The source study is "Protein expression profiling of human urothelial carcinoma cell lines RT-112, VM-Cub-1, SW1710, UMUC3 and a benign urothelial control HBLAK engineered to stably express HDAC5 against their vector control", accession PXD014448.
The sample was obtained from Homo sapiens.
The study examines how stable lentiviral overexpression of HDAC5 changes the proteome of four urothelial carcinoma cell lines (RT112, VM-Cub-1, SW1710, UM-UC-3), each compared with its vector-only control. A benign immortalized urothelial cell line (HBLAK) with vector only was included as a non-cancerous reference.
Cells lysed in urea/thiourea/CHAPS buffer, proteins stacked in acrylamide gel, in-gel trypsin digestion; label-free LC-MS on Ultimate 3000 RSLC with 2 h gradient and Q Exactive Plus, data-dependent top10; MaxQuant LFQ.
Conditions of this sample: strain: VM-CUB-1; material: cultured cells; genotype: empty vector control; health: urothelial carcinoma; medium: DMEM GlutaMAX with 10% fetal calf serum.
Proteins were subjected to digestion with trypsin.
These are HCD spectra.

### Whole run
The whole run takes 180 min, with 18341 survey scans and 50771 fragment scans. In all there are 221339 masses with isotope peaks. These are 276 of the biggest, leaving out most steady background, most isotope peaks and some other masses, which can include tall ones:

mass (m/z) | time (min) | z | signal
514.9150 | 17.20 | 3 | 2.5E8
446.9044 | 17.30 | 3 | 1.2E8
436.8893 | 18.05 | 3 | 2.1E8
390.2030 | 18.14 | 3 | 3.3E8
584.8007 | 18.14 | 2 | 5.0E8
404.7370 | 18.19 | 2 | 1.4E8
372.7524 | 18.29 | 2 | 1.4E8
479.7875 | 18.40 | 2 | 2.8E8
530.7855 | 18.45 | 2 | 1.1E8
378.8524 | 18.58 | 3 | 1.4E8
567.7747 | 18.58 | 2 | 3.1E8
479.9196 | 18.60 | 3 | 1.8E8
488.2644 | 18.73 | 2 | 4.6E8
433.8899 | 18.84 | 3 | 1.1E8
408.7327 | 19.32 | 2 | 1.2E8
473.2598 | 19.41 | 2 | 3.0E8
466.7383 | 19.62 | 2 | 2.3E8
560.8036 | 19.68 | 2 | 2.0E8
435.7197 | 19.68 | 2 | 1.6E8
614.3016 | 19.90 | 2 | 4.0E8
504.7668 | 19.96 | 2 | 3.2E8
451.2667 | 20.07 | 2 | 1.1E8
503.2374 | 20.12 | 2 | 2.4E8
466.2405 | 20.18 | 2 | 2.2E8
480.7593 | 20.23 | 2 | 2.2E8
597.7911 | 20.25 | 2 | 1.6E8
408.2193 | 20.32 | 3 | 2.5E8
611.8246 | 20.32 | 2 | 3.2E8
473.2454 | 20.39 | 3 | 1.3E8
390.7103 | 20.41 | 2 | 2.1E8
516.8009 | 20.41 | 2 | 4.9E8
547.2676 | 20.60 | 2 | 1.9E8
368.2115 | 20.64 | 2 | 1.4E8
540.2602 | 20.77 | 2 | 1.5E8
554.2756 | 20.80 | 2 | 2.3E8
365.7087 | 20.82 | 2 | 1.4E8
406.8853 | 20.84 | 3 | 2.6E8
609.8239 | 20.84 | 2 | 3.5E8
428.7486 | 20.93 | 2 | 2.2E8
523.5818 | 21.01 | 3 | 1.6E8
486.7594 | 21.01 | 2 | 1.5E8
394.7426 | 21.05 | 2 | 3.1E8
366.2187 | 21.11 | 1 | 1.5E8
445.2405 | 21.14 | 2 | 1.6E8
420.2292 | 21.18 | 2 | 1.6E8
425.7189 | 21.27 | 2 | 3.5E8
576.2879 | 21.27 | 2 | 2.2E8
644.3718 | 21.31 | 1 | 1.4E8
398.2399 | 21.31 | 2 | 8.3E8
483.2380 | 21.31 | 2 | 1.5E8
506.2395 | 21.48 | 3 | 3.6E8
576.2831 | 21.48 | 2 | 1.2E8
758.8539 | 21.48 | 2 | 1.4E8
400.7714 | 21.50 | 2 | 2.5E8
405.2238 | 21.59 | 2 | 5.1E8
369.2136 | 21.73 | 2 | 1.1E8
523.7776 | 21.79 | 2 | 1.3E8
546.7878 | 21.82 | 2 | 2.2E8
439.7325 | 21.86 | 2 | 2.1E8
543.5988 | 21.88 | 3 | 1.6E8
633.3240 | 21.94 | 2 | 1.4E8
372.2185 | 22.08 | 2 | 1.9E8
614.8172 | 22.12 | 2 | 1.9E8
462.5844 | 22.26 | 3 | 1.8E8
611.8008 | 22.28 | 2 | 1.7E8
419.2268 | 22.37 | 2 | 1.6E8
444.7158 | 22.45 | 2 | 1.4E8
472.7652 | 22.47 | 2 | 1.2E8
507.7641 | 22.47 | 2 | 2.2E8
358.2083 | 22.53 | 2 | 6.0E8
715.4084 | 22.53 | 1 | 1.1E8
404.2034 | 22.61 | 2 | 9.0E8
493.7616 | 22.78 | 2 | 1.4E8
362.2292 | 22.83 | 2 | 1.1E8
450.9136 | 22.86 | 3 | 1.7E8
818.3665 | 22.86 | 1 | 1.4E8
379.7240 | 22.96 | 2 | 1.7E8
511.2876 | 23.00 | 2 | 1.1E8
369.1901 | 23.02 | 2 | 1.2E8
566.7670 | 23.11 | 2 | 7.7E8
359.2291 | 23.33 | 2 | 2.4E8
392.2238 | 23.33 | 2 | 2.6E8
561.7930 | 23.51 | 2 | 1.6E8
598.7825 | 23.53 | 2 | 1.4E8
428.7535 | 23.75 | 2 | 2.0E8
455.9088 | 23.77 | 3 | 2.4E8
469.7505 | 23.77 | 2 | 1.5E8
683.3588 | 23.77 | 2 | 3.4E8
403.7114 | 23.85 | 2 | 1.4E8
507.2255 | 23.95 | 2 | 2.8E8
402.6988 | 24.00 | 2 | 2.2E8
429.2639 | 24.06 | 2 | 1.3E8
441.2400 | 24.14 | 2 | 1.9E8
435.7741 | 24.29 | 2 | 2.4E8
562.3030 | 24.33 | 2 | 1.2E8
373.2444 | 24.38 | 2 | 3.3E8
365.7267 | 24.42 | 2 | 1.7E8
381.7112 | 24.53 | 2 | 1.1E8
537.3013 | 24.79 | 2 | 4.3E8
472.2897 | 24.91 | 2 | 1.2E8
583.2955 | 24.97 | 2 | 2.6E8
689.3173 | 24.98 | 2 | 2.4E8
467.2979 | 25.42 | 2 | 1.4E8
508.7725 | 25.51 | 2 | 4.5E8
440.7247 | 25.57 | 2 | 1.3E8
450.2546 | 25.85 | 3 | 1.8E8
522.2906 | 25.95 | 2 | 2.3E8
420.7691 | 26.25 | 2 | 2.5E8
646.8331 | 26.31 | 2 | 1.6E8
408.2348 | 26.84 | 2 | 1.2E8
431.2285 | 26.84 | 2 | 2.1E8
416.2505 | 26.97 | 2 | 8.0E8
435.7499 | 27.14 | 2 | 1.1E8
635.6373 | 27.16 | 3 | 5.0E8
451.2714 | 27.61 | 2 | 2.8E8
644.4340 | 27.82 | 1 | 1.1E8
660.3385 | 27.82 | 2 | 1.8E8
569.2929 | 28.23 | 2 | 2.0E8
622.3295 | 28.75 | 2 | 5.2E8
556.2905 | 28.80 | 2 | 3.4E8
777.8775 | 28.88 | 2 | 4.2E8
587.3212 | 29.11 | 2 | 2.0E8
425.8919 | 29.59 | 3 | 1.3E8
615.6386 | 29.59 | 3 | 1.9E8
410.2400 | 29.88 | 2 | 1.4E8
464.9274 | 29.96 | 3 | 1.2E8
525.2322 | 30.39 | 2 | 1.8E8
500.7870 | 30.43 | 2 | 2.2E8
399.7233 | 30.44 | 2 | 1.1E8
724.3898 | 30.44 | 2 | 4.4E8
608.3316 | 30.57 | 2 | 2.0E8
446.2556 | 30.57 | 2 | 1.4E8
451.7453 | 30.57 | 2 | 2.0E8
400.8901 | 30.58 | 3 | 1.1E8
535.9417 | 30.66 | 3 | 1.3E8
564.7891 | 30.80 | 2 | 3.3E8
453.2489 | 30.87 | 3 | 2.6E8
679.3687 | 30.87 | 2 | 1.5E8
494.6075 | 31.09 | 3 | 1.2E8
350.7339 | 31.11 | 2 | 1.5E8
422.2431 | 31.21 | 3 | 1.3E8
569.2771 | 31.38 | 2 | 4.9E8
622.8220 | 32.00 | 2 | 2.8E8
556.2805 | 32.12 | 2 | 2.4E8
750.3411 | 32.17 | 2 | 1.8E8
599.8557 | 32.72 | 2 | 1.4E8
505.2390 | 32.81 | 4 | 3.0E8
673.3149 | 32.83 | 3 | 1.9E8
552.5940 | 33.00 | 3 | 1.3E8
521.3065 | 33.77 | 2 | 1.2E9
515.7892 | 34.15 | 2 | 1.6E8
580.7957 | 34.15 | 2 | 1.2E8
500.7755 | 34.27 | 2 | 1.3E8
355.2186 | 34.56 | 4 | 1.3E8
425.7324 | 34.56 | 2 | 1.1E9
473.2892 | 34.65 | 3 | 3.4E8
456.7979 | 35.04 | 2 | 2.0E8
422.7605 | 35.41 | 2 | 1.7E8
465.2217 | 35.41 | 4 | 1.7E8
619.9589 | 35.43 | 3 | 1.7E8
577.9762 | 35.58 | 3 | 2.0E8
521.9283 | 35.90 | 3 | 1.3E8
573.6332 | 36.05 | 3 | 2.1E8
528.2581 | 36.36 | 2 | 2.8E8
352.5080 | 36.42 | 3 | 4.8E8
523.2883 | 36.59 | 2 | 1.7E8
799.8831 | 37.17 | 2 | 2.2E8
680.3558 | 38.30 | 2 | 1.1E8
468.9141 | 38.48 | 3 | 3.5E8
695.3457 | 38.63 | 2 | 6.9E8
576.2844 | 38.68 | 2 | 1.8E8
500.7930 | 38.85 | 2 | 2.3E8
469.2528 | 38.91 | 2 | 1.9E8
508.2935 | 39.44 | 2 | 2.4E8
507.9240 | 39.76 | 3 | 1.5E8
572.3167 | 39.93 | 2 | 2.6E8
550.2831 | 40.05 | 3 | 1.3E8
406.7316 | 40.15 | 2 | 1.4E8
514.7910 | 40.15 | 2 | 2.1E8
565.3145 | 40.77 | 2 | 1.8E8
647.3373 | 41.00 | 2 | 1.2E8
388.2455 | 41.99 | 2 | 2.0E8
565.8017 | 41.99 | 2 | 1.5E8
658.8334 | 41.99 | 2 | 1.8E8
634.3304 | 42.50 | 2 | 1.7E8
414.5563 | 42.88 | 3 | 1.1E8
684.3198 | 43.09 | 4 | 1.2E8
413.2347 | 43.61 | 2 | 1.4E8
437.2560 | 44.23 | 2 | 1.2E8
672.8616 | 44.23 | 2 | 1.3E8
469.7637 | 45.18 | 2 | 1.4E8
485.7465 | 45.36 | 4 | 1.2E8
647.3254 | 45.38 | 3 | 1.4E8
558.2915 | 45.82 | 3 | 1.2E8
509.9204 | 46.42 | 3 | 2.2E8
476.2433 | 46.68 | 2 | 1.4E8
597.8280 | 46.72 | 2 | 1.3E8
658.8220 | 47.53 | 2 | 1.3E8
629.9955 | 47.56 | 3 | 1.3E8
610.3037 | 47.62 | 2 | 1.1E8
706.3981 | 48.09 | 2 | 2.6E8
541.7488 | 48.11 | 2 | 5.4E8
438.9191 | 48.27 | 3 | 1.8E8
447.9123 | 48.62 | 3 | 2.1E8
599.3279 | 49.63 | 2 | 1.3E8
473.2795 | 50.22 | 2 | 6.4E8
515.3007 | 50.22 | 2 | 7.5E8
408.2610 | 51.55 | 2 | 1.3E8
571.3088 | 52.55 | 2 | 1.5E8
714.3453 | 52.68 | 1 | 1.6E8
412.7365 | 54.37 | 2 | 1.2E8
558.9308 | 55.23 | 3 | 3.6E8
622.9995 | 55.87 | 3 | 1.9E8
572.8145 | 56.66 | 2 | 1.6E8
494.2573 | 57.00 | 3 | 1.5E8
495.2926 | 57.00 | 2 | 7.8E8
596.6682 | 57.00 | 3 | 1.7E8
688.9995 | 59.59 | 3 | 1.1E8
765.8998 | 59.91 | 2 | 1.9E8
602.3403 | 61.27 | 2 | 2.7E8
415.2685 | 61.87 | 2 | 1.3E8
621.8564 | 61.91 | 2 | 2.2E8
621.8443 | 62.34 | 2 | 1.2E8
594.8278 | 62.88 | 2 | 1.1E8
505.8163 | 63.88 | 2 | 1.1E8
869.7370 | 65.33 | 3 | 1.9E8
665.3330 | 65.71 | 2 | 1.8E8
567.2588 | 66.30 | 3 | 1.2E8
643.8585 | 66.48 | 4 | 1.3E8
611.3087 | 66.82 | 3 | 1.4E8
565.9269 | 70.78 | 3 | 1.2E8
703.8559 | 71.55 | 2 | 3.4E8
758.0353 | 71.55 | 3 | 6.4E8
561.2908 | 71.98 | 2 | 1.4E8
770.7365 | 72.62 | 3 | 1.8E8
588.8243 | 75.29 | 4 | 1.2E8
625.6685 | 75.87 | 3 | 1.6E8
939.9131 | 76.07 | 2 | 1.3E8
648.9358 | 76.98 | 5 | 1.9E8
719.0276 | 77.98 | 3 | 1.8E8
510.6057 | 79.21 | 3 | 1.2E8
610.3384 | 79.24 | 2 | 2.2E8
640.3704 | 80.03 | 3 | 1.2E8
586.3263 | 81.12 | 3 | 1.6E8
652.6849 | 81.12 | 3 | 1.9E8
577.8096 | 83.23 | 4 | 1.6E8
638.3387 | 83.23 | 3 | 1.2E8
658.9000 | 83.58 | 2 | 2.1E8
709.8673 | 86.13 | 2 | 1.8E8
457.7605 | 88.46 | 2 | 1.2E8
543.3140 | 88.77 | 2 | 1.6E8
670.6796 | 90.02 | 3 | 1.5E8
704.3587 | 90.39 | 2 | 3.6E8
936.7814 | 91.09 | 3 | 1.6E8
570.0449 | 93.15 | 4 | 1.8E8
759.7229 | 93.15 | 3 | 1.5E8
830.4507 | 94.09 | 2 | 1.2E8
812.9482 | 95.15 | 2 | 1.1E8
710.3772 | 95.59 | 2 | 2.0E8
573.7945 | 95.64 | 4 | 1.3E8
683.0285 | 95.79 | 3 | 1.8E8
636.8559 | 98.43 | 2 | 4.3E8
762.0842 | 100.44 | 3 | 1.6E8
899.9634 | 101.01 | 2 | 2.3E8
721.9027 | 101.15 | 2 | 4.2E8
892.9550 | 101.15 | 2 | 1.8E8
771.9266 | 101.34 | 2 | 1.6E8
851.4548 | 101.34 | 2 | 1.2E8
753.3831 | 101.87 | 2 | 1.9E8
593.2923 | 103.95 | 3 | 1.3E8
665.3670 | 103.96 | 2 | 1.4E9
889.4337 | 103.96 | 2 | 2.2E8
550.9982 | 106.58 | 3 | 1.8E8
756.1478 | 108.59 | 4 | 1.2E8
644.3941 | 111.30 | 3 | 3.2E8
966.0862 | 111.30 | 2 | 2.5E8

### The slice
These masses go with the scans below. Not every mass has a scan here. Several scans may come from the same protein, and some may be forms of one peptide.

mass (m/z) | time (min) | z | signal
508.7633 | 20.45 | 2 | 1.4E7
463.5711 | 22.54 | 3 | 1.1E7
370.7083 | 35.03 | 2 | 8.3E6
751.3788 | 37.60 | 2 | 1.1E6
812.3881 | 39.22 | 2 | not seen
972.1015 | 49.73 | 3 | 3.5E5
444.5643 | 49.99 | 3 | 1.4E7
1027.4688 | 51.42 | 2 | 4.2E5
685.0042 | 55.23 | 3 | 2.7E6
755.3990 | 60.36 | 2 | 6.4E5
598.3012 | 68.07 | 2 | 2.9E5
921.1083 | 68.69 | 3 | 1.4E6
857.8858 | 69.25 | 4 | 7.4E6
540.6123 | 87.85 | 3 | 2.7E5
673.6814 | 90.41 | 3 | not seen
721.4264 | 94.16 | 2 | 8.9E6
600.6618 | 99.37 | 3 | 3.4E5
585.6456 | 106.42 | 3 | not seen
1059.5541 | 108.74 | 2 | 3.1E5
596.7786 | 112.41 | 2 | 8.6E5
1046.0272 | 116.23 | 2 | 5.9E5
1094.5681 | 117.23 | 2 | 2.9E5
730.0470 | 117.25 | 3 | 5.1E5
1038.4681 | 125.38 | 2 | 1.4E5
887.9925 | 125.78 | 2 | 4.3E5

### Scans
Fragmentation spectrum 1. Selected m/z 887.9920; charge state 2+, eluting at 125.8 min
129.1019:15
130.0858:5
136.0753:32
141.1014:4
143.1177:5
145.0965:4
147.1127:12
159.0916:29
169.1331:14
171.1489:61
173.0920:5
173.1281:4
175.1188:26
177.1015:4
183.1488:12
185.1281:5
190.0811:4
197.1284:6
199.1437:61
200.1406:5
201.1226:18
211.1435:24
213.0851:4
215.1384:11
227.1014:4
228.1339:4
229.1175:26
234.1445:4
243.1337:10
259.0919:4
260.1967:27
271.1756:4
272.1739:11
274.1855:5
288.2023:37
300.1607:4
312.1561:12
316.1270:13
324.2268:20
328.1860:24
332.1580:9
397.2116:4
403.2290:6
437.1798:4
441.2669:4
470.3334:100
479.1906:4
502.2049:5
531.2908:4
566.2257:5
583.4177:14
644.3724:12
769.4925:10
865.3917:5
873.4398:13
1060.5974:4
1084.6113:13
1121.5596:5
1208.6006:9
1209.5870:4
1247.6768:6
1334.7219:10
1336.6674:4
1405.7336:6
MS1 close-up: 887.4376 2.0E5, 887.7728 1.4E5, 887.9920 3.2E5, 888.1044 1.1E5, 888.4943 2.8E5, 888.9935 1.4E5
Best hit: VVELSYWEWLPLLK - 99%
Protein: FAST kinase domain-containing protein 5, mitochondrial (FASTKD5, Q7L8L6)
Fragment assignments: 147.11 y1 | 260.20 y2 | 470.33 y4 | 583.42 y5 | 769.49 y6 | 1084.61 y8 | 1247.68 y9 | 1334.72 y10 | 199.14 b2 | 328.19 b3 | 441.27 b4 | 129.10 y1-H2O | 130.09 y1-NH3 | 171.15 a2 | 173.13 internal LS-CO | 183.15 internal LP-CO | 201.12 internal LS | 211.14 internal LP | 215.14 internal EL-CO | 229.12 internal VE | 243.13 internal EL | 316.13 internal WE | 324.23 internal LPL | 437.18 internal SYW | 479.19 internal YWE | 502.20 internal WEW | 566.23 internal SYWE | 136.08 imm. Y | 159.09 imm. W

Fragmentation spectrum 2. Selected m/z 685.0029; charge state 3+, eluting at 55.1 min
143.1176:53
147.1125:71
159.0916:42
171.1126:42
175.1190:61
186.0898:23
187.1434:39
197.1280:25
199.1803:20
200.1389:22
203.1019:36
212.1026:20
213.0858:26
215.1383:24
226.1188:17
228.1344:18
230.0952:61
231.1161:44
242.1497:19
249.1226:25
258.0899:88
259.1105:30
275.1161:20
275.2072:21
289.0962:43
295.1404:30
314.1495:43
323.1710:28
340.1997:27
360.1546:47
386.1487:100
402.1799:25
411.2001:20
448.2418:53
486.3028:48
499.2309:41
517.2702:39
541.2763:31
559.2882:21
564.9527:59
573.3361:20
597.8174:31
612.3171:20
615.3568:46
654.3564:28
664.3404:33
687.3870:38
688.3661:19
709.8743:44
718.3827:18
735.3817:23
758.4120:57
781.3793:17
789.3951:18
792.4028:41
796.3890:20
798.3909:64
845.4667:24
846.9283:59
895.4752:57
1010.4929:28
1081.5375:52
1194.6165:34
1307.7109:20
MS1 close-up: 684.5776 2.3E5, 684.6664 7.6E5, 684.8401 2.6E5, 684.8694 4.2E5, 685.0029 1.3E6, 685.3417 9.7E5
Best hit: GGAGALGGAGGVQGAAGRAAGGC[+57.0215]PR - 90%
Protein: Isoform 3 of Coiled-coil domain-containing protein 88B (CCDC88B, A6NC98-3)
Fragment assignments: 175.12 y1 | 664.34 y14^2+ | 186.09 b3 | 314.15 b5 | 541.28 b8 | 612.32 b9 | 1010.49 b14 | 1081.54 b15 | 709.87 b19-H2O^2+

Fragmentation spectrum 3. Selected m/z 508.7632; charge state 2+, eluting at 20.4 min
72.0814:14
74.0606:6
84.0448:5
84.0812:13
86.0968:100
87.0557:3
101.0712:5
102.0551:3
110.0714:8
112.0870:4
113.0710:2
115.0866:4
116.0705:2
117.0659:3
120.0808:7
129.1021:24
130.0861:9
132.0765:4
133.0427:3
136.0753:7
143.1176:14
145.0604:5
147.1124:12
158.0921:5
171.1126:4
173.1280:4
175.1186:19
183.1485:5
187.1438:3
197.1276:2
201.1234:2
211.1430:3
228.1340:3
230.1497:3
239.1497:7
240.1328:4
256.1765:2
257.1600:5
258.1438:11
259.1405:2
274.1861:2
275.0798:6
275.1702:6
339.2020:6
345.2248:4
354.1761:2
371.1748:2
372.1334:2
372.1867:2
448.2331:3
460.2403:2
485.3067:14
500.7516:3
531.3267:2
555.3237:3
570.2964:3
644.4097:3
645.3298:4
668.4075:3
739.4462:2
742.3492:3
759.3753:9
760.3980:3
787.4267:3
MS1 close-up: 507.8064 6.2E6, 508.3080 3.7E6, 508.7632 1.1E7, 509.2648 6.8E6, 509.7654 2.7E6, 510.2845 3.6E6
Best hit: SGINC[+57.0215]PIQK - 99%
Protein: NPC intracellular cholesterol transporter 2 (NPC2, P61916)
Fragment assignments: 147.11 y1 | 275.17 y2 | 485.31 y4 | 645.33 y5 | 759.38 y6 | 145.06 b2 | 258.14 b3 | 372.19 b4 | 742.35 b7 | 129.10 y1-H2O | 130.09 y1-NH3 | 257.16 y2-H2O | 240.13 b3-H2O | 354.18 b4-H2O | 117.07 a2 | 230.15 a3 | 143.12 internal GI-CO | 171.11 internal GI | 183.15 internal PI-CO | 211.14 internal PI | 228.13 internal IN | 275.08 internal NC[+57.0215] | 339.20 internal PIQ | 371.17 internal C[+57.0215]PI | 372.13 internal NC[+57.0215]P | 84.04 imm. Q-NH3 | 84.08 imm. K-NH3 | 86.10 imm. L/I | 87.06 imm. N | 101.07 imm. Q | 133.04 imm. C(cam)
Another precursor seems to contribute: VRDIAIATR/2 at m/z 507.81, with 175.12 y1 | 256.18 b2 | 531.33 y5 | 555.32 b5 | 644.41 y6 | 668.41 b6 | 739.45 b7

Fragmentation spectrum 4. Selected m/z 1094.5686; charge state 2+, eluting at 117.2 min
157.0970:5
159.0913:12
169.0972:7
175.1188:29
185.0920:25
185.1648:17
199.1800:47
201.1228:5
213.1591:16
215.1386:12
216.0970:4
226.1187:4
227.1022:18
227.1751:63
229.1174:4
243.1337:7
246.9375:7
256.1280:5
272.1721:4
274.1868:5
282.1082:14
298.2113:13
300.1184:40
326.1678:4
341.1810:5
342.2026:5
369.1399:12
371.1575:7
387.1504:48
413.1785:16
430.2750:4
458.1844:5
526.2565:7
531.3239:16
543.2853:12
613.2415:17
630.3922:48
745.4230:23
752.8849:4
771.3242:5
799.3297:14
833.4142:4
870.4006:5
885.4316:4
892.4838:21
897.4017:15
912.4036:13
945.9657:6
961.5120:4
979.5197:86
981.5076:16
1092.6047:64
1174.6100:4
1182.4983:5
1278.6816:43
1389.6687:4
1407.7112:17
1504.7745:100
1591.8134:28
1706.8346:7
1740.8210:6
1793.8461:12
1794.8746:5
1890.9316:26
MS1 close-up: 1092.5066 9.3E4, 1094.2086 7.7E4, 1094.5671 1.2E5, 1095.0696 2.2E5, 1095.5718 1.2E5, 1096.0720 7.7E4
Best hit: LLAPSDSPEWLSFDVTGVVR - 99%
Protein: Transforming growth factor beta-1 proprotein (TGFB1, P01137)
Fragment assignments: 175.12 y1 | 274.19 y2 | 430.28 y4 | 531.32 y5 | 630.39 y6 | 745.42 y7 | 892.48 y8 | 979.52 y9 | 1092.60 y10 | 1278.68 y11 | 1407.71 y12 | 1504.77 y13 | 752.88 y13^2+ | 1591.81 y14 | 1706.83 y15 | 1793.85 y16 | 1890.93 y17 | 945.97 y17^2+ | 227.18 b2 | 298.21 b3 | 961.51 y9-H2O | 199.18 a2 | 157.10 internal GV | 169.10 internal AP | 185.09 internal PS | 201.12 internal LS | 227.10 internal PE | 256.13 internal APS | 282.11 internal PSD-H2O | 300.12 internal PSD | 371.16 internal APSD | 387.15 internal PSDS | 413.18 internal PEW | 613.24 internal PSDSPE | 159.09 imm. W

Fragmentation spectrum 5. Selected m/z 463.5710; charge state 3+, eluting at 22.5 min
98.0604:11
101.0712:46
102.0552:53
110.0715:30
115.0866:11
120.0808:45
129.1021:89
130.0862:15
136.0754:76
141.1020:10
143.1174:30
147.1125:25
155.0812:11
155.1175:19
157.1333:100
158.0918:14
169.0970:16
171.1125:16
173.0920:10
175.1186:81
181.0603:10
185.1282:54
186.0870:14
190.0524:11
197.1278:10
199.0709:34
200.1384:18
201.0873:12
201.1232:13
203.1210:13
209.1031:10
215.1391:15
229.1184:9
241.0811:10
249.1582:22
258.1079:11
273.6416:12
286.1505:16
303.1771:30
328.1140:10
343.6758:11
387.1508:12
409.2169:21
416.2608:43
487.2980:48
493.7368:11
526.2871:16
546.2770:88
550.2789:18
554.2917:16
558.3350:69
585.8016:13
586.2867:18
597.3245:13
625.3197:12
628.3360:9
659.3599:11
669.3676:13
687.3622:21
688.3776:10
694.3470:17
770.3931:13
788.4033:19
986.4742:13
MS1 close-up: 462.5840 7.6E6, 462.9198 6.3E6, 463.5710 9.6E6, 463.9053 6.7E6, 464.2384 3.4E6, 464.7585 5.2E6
Best hit: [+57.0215]-LALDMEIHAYR - 50%; or LALDM[+57.0215]EIHAYR - 10%; or LALD[+57.0215]MEIHAYR - 5%
Protein: Prelamin-A/C (LMNA, P02545), if the peptide is right
Fragment assignments under the best match: 175.12 y1 | 409.22 y3 | 546.28 y4 | 273.64 y4^2+ | 659.36 y5 | 788.40 y6 | 171.11 b1 | 158.09 y1-NH3 | 770.39 y6-H2O | 143.12 a1 | 102.06 imm. E | 110.07 imm. H | 136.08 imm. Y

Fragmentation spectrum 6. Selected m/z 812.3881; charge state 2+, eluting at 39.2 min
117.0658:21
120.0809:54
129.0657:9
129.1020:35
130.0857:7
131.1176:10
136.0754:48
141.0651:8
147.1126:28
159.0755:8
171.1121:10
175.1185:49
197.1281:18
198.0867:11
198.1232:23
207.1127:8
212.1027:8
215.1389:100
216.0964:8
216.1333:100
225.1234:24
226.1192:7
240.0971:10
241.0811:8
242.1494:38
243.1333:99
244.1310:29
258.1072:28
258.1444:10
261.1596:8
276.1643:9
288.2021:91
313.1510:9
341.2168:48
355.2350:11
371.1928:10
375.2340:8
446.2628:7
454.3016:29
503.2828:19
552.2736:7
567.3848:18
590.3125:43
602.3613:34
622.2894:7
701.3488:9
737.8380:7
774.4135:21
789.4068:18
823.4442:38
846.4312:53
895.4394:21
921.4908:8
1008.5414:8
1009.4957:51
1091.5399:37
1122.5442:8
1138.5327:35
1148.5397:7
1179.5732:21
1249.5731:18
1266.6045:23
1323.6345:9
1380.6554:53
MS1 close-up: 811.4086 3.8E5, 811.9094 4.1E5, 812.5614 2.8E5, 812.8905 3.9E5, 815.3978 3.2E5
Best hit: unidentified

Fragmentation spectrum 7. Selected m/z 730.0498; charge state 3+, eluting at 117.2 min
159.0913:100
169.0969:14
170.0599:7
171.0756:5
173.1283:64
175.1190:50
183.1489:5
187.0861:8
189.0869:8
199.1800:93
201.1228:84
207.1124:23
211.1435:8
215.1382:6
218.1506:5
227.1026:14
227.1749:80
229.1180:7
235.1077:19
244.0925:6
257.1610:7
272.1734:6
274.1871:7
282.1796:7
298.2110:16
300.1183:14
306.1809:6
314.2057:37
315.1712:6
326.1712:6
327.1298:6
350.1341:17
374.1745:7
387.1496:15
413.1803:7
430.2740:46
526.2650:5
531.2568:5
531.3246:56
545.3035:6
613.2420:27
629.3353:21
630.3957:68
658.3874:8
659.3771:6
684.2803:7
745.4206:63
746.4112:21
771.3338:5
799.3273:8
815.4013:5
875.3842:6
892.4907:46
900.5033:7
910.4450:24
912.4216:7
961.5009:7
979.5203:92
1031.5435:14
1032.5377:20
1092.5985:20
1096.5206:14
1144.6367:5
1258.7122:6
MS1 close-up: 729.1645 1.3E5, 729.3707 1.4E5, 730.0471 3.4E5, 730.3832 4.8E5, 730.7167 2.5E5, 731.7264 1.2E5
Same neutral mass as scan 4, in a different charge state and at about the same time. Shared peaks include that scan's y2, y4, y5, y6, y7, y8, y9 and y10.
Best hit: LLAPSDSPEWLSFDVTGVVR - 99%
Protein: Transforming growth factor beta-1 proprotein (TGFB1, P01137)
Fragment assignments: 175.12 y1 | 274.19 y2 | 430.27 y4 | 531.32 y5 | 630.40 y6 | 745.42 y7 | 892.49 y8 | 979.52 y9 | 1092.60 y10 | 227.17 b2 | 298.21 b3 | 910.45 b9 | 1096.52 b10 | 257.16 y2-NH3 | 961.50 y9-H2O | 199.18 a2 | 169.10 internal AP | 173.13 internal LS-CO | 201.12 internal LS | 207.11 internal SF-CO | 227.10 internal PE | 235.11 internal SF | 282.18 internal LAP | 300.12 internal PSD | 350.13 internal SFD | 387.15 internal PSDS | 413.18 internal PEW | 526.27 internal PEWL | 613.24 internal PSDSPE | 159.09 imm. W

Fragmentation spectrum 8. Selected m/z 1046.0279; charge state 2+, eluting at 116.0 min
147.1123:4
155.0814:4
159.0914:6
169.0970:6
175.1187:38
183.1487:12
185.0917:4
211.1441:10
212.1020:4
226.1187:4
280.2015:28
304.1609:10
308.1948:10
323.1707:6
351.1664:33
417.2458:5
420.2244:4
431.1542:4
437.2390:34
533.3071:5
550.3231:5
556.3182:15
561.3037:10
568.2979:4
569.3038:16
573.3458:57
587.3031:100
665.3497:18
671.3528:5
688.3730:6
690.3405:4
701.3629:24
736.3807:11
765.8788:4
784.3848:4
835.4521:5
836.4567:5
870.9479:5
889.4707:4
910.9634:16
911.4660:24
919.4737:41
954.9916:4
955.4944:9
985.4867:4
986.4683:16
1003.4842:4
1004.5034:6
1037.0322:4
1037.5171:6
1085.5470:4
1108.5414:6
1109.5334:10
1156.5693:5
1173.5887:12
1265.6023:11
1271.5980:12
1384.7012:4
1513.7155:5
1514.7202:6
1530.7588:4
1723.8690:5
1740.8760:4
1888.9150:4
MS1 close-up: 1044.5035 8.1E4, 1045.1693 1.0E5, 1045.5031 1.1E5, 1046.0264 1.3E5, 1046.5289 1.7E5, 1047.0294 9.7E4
Best hit: [-17.0265]-QAAPPIELDAVWEDIRER - 99%
Protein: Pre-mRNA-processing factor 40 homolog A (PRPF40A, O75400)
Fragment assignments: 175.12 y1 | 304.16 y2 | 573.35 y4 | 688.37 y5 | 1003.48 y7 | 1173.59 y9 | 587.30 y9^2+ | 701.36 y11^2+ | 1530.76 y12 | 765.88 y12^2+ | 1740.88 y14 | 870.95 y14^2+ | 919.47 y15^2+ | 954.99 y16^2+ | 351.17 b4 | 561.30 b6 | 690.34 b7 | 556.32 y4-NH3 | 985.49 y7-H2O | 986.47 y7-NH3 | 1156.57 y9-NH3 | 1271.60 y10-NH3 | 1513.72 y12-NH3 | 1723.87 y14-NH3 | 910.96 y15-NH3^2+ | 155.08 a2 | 226.12 a3 | 323.17 a4 | 533.31 a6 | 1037.52 precursor-NH3^2+ | 169.10 internal AP | 183.15 internal PI-CO | 211.14 internal PI | 308.19 internal PPI | 431.15 internal WED | 437.24 internal PPIE | 550.32 internal PPIEL | 568.30 internal PIELD | 665.35 internal PPIELD | 159.09 imm. W | 911.47 y15-NH3^2+ M+1 | 1514.72 y12-NH3 M+1

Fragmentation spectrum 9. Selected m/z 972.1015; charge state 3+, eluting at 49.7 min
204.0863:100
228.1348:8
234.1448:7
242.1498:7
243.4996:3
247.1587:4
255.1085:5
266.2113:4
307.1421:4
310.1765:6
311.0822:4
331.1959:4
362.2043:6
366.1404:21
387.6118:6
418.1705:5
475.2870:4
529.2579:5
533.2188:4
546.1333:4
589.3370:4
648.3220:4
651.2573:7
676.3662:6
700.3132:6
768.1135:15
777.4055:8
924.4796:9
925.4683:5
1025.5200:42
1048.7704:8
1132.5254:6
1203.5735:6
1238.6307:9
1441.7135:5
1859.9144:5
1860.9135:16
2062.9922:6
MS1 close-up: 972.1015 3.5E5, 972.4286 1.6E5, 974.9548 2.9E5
Best hit: GQSYSVN[+1054.3700]VTFTSNIQSK - 90%
Protein: NPC intracellular cholesterol transporter 2 (NPC2, P61916)
Fragment assignments: 234.14 y2 | 362.20 y3 | 475.29 y4 | 589.34 y5 | 676.37 y6 | 777.41 y7 | 924.48 y8 | 1025.52 y9 | 1238.63 y11 | 255.11 b3-H2O | 418.17 b4-H2O | 204.09 ox HexNAc | 366.14 ox HexHexNAc | 1859.91 Y0 | 2062.99 Y1 | 228.13 internal NI | 242.15 internal IQ

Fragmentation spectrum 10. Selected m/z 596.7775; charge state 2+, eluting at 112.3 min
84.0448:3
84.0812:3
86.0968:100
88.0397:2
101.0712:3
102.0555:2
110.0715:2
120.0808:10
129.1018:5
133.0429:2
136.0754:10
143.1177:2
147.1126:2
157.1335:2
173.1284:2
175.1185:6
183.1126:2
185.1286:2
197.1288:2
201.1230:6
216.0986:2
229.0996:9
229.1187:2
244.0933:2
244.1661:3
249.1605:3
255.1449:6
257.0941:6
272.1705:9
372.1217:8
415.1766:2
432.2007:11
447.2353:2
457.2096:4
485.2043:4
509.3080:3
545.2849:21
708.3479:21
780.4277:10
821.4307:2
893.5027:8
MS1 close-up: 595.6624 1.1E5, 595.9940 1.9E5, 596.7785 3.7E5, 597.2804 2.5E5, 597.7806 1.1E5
Best hit: C[+39.9949]LDLYLC[+57.0215]PR - 75%
Protein: Ribosome biogenesis protein BOP1 (BOP1, Q14137), if the peptide is right
Fragment assignments: 175.12 y1 | 272.17 y2 | 432.20 y3 | 545.28 y4 | 708.35 y5 | 821.43 y6 | 257.09 b2 | 372.12 b3 | 485.20 b4 | 255.14 y2-NH3 | 415.18 y3-NH3 | 229.10 a2 | 457.21 a4 | 201.12 internal LD-CO | 229.12 internal LD | 86.10 imm. L/I | 88.04 imm. D | 133.04 imm. C(cam) | 136.08 imm. Y

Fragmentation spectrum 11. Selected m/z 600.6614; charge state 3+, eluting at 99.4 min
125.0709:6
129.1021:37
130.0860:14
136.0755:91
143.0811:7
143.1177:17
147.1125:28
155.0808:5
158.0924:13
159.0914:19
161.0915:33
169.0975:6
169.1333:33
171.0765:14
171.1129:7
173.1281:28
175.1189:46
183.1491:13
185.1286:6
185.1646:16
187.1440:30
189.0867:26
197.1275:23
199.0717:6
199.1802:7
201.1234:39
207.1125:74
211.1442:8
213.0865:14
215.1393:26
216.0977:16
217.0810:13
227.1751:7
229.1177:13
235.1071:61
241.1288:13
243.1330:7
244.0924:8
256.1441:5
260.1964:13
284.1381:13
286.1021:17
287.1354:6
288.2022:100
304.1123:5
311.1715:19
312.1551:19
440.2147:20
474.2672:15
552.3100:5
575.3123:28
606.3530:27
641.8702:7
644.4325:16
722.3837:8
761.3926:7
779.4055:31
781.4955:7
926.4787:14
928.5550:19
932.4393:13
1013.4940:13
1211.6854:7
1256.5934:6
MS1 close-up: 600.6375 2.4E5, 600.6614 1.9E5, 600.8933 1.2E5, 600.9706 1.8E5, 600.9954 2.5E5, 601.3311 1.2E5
Best hit: TSDTIAPWFHGILTLK - 99%
Protein: SH2 domain-containing protein 4A (SH2D4A, Q9H788)
Fragment assignments: 147.11 y1 | 260.20 y2 | 644.43 y6 | 781.50 y7 | 928.56 y8 | 1211.69 y10 | 606.35 y10^2+ | 641.87 y11^2+ | 189.09 b2 | 304.11 b3 | 129.10 y1-H2O | 130.09 y1-NH3 | 171.08 b2-H2O | 286.10 b3-H2O | 161.09 a2 | 159.09 imm. W
Another precursor seems to contribute: AYLPVNESFGFTADLR/3 at m/z 600.64, with 175.12 y1 | 235.11 b2 | 288.20 y2 | 474.27 y4 | 575.31 y5 | 722.38 y6 | 779.41 y7 | 1256.59 y11

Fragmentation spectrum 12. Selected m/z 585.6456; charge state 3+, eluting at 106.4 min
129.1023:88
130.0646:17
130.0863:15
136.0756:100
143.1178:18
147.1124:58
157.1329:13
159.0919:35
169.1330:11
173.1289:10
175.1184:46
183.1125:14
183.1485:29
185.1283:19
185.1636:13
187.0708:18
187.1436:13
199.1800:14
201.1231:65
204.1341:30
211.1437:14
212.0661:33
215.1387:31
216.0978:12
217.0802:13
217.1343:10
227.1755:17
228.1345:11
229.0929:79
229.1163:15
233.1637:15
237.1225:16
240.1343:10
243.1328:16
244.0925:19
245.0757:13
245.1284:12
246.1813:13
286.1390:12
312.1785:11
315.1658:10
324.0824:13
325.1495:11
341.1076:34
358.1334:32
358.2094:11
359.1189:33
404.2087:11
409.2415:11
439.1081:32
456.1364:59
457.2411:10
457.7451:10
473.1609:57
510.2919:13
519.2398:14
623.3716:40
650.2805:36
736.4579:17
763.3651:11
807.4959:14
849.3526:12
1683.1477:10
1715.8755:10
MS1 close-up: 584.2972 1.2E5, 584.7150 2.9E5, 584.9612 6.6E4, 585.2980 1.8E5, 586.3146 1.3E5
Best hit: IAFTDADDVAILTYVK - 99%
Protein: Telomeric repeat-binding factor 2-interacting protein 1 (TERF2IP, Q9NYB0)
Fragment assignments: 147.11 y1 | 246.18 y2 | 409.24 y3 | 510.29 y4 | 623.37 y5 | 736.46 y6 | 807.50 y7 | 185.13 b2 | 849.35 b8 | 129.10 y1-H2O | 130.09 y1-NH3 | 157.13 a2 | 136.08 imm. Y
Another precursor seems to contribute: VGEVTYVELLMDAEGK/3 at m/z 584.96, with 204.13 y2 | 286.14 b3 | 519.24 y5 | 650.28 y6 | 763.37 y7

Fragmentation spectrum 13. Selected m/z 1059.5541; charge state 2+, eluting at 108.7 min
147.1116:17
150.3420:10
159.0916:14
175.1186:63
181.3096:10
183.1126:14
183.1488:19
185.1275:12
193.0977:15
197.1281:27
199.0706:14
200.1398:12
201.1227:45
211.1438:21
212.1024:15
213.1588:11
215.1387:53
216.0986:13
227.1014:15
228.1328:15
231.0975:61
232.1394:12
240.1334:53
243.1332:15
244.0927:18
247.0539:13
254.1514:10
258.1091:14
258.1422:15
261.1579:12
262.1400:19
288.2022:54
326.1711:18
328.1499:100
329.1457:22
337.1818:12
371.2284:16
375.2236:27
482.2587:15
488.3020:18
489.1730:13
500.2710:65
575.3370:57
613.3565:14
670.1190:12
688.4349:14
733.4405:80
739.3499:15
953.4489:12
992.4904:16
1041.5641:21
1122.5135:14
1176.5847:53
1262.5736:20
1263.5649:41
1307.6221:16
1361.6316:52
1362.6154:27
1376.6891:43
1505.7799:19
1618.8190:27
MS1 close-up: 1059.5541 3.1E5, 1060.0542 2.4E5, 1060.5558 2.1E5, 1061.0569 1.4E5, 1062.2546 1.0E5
Best hit: IEKELETVC[+57.0215]NDVLSLLDK - 99%
Protein: 14-3-3 protein eta (YWHAH, Q04917)
Fragment assignments: 147.11 y1 | 262.14 y2 | 375.22 y3 | 488.30 y4 | 575.34 y5 | 688.43 y6 | 1176.58 y10 | 1376.69 y12 | 1505.78 y13 | 1618.82 y14 | 243.13 b2 | 371.23 b3 | 500.27 b4 | 613.36 b5 | 482.26 b4-H2O | 215.14 a2 | 329.15 internal NDV | 489.17 internal VC[+57.0215]ND

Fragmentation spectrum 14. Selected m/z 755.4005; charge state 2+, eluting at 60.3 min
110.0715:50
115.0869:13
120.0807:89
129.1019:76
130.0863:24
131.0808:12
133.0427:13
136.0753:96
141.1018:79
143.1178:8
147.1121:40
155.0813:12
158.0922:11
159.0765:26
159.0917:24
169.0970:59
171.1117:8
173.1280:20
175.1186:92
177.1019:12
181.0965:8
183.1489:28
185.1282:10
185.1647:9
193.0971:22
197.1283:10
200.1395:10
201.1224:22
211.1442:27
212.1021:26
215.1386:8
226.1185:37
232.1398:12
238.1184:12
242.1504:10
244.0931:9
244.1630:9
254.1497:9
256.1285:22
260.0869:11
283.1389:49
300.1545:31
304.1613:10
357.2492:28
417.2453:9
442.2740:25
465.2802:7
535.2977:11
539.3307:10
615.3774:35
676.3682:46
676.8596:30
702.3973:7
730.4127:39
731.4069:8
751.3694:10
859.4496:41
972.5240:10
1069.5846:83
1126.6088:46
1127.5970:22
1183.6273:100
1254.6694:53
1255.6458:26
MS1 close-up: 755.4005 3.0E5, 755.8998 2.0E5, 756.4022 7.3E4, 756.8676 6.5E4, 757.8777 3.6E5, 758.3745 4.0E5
Best hit: ASPAGGPLEDVVIER - 99%
Protein: Peptidyl-prolyl cis-trans isomerase FKBP10 (FKBP10, Q96AY3)
Fragment assignments: 175.12 y1 | 304.16 y2 | 417.25 y3 | 615.38 y5 | 730.41 y6 | 859.45 y7 | 972.52 y8 | 1069.58 y9 | 535.30 y9^2+ | 1126.61 y10 | 1183.63 y11 | 1254.67 y12 | 676.37 y13^2+ | 159.08 b2 | 256.13 b3 | 158.09 y1-NH3 | 238.12 b3-H2O | 131.08 a2 | 212.10 internal GGP | 226.12 internal PAG | 283.14 internal PAGG

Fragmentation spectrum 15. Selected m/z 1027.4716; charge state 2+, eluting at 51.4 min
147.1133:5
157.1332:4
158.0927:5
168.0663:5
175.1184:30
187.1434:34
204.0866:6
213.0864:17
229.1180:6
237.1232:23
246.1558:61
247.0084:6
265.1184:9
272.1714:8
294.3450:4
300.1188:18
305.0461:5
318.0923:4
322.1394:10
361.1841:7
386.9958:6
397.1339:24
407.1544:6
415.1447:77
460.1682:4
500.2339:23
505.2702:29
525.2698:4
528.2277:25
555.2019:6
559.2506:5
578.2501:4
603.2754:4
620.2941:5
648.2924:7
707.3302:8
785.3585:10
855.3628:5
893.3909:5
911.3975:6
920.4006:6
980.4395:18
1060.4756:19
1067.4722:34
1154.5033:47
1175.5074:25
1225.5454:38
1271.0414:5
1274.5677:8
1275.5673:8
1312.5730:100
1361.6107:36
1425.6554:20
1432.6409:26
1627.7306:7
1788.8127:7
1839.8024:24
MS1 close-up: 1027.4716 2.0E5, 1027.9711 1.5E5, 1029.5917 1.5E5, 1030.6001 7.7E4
Best hit: TIPDSDISASSSWSDSTAAR - 99%
Protein: Epithelial discoidin domain-containing receptor 1 (DDR1, Q08345)
Fragment assignments: 175.12 y1 | 246.16 y2 | 505.27 y5 | 620.29 y6 | 707.33 y7 | 980.44 y9 | 1067.47 y10 | 1154.50 y11 | 1225.55 y12 | 1312.57 y13 | 1425.66 y14 | 1839.80 y18 | 920.40 y18^2+ | 158.09 y1-NH3 | 603.28 y6-NH3 | 911.40 y18-H2O^2+ | 187.14 a2 | 213.09 internal PD | 229.12 internal DI | 300.12 internal PDS | 318.09 internal DSD | 415.14 internal PDSD | 528.23 internal PDSDI

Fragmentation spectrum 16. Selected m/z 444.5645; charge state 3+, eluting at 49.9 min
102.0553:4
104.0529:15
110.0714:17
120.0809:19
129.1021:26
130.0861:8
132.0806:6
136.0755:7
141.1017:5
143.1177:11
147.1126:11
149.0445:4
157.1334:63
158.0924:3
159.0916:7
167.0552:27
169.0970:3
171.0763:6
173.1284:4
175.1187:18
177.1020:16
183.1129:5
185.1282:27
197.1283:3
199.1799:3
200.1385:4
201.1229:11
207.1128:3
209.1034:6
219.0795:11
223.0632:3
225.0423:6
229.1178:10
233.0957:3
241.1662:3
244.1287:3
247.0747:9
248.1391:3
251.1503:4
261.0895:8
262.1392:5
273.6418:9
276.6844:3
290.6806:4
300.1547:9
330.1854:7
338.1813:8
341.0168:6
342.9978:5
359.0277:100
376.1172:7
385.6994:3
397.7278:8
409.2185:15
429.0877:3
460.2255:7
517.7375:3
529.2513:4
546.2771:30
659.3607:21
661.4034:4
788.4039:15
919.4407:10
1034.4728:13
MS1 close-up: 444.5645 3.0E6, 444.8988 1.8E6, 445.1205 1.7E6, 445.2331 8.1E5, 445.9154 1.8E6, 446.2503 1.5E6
Best hit: LALDMEIHAYR - 99%
Protein: Prelamin-A/C (LMNA, P02545)
Fragment assignments: 175.12 y1 | 338.18 y2 | 409.22 y3 | 546.28 y4 | 273.64 y4^2+ | 659.36 y5 | 330.19 y5^2+ | 788.40 y6 | 919.44 y7 | 460.23 y7^2+ | 1034.47 y8 | 517.74 y8^2+ | 185.13 b2 | 158.09 y1-NH3 | 529.25 y4-NH3 | 385.70 y6-H2O^2+ | 157.13 a2 | 201.12 internal LD-CO | 209.10 internal HA | 219.08 internal DM-CO | 229.12 internal LD | 233.10 internal ME-CO | 247.07 internal DM | 251.15 internal IH | 261.09 internal ME | 300.15 internal ALD | 376.12 internal DME | 102.06 imm. E | 104.05 imm. M | 110.07 imm. H | 136.08 imm. Y

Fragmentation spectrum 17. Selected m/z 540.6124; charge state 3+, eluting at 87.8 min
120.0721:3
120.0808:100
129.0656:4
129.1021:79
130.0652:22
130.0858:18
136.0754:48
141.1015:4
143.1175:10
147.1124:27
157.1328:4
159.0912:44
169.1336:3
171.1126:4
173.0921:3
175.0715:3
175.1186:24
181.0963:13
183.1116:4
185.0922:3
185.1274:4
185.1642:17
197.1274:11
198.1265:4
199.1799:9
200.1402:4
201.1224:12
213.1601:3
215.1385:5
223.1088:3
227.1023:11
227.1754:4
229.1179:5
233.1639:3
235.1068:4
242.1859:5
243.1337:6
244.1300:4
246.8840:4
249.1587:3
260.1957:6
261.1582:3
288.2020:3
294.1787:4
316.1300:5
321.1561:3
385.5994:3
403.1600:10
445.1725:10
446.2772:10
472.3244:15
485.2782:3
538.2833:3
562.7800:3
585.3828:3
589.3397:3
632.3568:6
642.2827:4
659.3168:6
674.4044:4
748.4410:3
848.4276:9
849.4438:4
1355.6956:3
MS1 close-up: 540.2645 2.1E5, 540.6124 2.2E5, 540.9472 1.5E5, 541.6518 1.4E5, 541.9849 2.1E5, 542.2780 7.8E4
Best hit: KTENWLSEWWLK - 99%
Protein: Carnitine O-acetyltransferase (CRAT, P43155)
Fragment assignments: 147.11 y1 | 260.20 y2 | 446.28 y3 | 632.36 y4 | 848.43 y6 | 659.32 b5 | 129.10 y1-H2O | 130.09 y1-NH3 | 242.19 y2-H2O | 642.28 b5-NH3 | 321.16 b5-H2O^2+ | 159.09 imm. W

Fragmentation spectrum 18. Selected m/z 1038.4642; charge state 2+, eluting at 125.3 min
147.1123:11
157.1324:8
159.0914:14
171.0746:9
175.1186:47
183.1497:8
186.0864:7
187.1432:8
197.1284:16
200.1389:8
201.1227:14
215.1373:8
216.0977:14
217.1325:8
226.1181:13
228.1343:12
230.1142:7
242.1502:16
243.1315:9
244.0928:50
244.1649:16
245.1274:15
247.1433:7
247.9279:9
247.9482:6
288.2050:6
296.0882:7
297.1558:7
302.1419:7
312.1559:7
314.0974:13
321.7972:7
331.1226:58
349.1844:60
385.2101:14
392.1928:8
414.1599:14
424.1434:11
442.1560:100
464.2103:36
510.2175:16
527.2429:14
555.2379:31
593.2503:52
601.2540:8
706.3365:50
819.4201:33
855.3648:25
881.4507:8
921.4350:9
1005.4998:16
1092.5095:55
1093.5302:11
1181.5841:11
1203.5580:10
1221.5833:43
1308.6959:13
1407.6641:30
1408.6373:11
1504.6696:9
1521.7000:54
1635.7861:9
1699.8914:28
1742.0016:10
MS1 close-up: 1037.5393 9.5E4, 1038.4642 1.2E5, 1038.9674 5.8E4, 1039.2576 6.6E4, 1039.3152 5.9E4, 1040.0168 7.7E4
Best hit: [-17.0265]-QSDQINWESWLLEDSSR - 99%
Protein: Nuclear pore complex protein Nup214 (NUP214, P35658)
Fragment assignments: 175.12 y1 | 349.18 y3 | 464.21 y4 | 593.25 y5 | 706.34 y6 | 819.42 y7 | 1005.50 y8 | 1221.58 y10 | 1407.66 y11 | 1521.70 y12 | 314.10 b3 | 442.16 b4 | 555.24 b5 | 855.36 b7 | 245.13 y2-NH3 | 1203.56 y10-H2O | 1504.67 y12-NH3 | 296.09 b3-H2O | 424.14 b4-H2O | 171.07 a2 | 414.16 a4 | 527.24 a5 | 200.14 internal IN-CO | 215.14 internal LE-CO | 216.10 internal DQ-CO | 228.13 internal IN | 242.15 internal QI | 243.13 internal LE | 244.09 internal DQ | 331.12 internal SDQ | 159.09 imm. W

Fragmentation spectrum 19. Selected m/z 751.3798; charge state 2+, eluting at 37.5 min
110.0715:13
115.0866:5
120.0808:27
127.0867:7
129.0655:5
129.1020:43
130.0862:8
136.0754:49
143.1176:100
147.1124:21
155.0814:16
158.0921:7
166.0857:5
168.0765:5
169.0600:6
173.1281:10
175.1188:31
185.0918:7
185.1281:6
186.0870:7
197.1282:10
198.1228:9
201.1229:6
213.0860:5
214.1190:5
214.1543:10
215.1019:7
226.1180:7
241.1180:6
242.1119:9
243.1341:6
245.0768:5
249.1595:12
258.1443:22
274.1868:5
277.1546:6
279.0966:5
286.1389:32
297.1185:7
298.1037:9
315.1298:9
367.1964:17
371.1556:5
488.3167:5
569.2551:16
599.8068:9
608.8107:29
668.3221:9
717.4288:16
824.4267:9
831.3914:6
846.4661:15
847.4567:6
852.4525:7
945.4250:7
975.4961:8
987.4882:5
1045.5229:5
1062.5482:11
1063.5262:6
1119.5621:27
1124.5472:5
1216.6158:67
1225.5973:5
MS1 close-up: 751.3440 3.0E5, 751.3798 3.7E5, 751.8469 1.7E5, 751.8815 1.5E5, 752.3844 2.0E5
Best hit: [+57.0215]-LDPGSEETQTLVR - 70%
Protein: Elongation factor 1-gamma (EEF1G, P26641), if the peptide is right
Fragment assignments: 175.12 y1 | 274.19 y2 | 488.32 y4 | 717.43 y6 | 846.47 y7 | 1062.55 y9 | 1119.56 y10 | 1216.62 y11 | 608.81 y11^2+ | 286.14 b2 | 158.09 y1-NH3 | 1045.52 y9-NH3 | 599.81 y11-H2O^2+ | 143.12 a1 | 258.14 a2 | 127.09 internal PG-CO | 155.08 internal PG | 185.09 internal DP-CO | 213.09 internal DP | 242.11 internal PGS | 371.16 internal PGSE

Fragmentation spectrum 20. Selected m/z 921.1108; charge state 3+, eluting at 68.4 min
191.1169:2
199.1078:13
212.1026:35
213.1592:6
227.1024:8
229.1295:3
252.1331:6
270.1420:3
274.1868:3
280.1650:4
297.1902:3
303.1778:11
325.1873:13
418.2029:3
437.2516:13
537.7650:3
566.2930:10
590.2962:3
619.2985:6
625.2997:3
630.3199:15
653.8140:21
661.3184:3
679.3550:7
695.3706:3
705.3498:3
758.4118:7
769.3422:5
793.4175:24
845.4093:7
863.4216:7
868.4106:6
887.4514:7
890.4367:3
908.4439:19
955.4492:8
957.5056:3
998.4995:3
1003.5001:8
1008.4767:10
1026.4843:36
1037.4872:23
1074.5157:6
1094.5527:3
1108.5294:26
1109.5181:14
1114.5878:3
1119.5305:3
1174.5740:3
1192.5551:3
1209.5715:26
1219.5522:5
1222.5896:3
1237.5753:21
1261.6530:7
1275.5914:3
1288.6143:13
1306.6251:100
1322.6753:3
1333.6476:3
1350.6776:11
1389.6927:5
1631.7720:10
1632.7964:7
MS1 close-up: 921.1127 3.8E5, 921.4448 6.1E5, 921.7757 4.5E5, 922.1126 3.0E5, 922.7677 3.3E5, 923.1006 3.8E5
Best hit: no confident match

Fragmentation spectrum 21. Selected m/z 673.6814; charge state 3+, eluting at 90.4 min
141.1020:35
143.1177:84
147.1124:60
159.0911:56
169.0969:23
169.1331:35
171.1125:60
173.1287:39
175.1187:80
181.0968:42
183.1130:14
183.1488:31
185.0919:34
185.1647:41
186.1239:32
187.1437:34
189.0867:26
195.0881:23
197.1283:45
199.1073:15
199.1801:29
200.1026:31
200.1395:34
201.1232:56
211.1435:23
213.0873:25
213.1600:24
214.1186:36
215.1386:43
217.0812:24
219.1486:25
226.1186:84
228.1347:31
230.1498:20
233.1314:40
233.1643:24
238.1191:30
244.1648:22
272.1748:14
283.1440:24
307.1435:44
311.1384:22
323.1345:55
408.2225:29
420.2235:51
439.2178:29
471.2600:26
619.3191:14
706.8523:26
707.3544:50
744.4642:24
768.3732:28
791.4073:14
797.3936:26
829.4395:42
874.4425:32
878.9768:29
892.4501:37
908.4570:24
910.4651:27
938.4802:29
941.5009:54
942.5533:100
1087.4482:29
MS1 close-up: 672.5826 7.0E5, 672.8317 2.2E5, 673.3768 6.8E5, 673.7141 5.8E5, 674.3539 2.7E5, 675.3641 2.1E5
Best hit: VNQNNLQAQVIVDYLC[+57.0215]K - 90%
Protein: FAST kinase domain-containing protein 5, mitochondrial (FASTKD5, Q7L8L6)
Fragment assignments: 147.11 y1 | 307.14 y2 | 420.22 y3 | 797.39 y6 | 910.47 y7 | 214.12 b2 | 892.45 y7-H2O | 186.12 a2

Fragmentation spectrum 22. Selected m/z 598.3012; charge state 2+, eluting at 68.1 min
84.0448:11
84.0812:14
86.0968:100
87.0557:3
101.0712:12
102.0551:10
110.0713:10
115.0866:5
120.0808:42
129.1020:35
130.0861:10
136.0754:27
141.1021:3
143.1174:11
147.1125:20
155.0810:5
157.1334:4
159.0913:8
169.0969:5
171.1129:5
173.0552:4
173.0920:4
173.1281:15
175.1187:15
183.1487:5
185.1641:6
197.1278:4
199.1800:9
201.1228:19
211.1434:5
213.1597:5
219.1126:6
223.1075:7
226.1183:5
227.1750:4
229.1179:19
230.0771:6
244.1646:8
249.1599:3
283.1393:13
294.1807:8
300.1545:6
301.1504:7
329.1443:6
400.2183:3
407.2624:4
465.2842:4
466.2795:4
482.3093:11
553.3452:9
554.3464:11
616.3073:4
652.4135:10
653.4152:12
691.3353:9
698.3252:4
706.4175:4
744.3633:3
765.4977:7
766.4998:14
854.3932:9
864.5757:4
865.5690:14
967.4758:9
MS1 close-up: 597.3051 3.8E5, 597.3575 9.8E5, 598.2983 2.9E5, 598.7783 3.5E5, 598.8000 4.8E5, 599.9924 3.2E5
Best hit: VELYGC[+57.0215]LWR - 98%
Protein: Epithelial discoidin domain-containing receptor 1 (DDR1, Q08345)
Fragment assignments: 175.12 y1 | 691.34 y5 | 854.39 y6 | 967.48 y7 | 229.12 b2 | 201.12 a2 | 84.04 imm. E-H2O | 86.10 imm. L/I | 102.06 imm. E | 136.08 imm. Y | 159.09 imm. W
Another precursor seems to contribute: GDGVVLVAPPLR/2 at m/z 596.86, with 173.06 b2 | 230.08 b3 | 329.14 b4 | 482.31 y4 | 553.35 y5 | 652.41 y6 | 765.50 y7

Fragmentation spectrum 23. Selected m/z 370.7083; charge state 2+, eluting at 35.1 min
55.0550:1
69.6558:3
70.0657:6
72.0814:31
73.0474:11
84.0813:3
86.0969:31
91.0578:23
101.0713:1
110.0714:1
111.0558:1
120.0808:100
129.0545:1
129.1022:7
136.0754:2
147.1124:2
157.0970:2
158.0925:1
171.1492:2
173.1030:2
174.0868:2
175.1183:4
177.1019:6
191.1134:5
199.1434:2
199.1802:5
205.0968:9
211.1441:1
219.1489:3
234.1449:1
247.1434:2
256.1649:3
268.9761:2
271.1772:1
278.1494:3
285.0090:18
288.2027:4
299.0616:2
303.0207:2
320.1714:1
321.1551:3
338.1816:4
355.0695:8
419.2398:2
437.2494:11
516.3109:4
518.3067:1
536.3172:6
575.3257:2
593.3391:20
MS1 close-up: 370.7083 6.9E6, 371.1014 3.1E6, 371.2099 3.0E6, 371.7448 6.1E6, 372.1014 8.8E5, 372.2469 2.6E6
Best hit: FGFGGKK - 80%
Protein: Probable rRNA-processing protein EBP2 (EBNA1BP2, Q99848), if the peptide is right
Fragment assignments: 147.11 y1 | 536.32 y5 | 593.34 y6 | 205.10 b2 | 129.10 y1-H2O | 177.10 a2 | 84.08 imm. K-NH3 | 120.08 imm. F

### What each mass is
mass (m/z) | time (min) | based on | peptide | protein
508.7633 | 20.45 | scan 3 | SGINC[+57.0215]PIQK | NPC2
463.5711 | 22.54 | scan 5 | [+57.0215]-LALDMEIHAYR (uncertain) | LMNA, if the peptide is right
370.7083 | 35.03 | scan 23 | FGFGGKK (uncertain) | EBNA1BP2, if the peptide is right
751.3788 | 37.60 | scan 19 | [+57.0215]-LDPGSEETQTLVR (uncertain) | EEF1G, if the peptide is right
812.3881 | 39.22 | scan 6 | unknown | -
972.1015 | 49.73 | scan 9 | GQSYSVN[+1054.3700]VTFTSNIQSK | NPC2
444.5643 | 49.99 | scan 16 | LALDMEIHAYR | LMNA
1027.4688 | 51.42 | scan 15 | TIPDSDISASSSWSDSTAAR | DDR1
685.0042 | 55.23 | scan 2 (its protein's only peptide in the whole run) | GGAGALGGAGGVQGAAGRAAGGC[+57.0215]PR | CCDC88B (rests on one peptide)
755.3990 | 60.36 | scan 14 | ASPAGGPLEDVVIER | FKBP10
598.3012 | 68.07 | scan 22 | VELYGC[+57.0215]LWR | DDR1
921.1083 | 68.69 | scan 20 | unknown | -
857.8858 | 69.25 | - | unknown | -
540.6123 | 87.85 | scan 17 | KTENWLSEWWLK | CRAT
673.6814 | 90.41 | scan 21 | VNQNNLQAQVIVDYLC[+57.0215]K | FASTKD5
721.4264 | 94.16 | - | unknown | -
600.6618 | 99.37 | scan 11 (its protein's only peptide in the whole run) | TSDTIAPWFHGILTLK | SH2D4A (rests on one peptide)
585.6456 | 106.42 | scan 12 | IAFTDADDVAILTYVK | TERF2IP
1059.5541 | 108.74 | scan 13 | IEKELETVC[+57.0215]NDVLSLLDK | YWHAH
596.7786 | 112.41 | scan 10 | C[+39.9949]LDLYLC[+57.0215]PR (uncertain) | BOP1, if the peptide is right
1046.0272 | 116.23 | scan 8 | [-17.0265]-QAAPPIELDAVWEDIRER | PRPF40A
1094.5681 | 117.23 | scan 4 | LLAPSDSPEWLSFDVTGVVR | TGFB1
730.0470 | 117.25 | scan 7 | LLAPSDSPEWLSFDVTGVVR | TGFB1
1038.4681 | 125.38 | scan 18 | [-17.0265]-QSDQINWESWLLEDSSR | NUP214
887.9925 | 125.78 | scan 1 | VVELSYWEWLPLLK | FASTKD5

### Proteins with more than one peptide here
- Scans 1 and 21: 2 peptides of FAST kinase domain-containing protein 5, mitochondrial (FASTKD5, Q7L8L6). These scans cover residues 153-169 and 732-745 of its 764 residues.
- Scans 3 and 9: 2 peptides of NPC intracellular cholesterol transporter 2 (NPC2, P61916). These scans cover residues 52-68 and 95-103 of its 151 residues.
- Scans 15 and 22: 2 peptides of Epithelial discoidin domain-containing receptor 1 (DDR1, Q08345). These scans cover residues 41-60 and 180-188 of its 913 residues.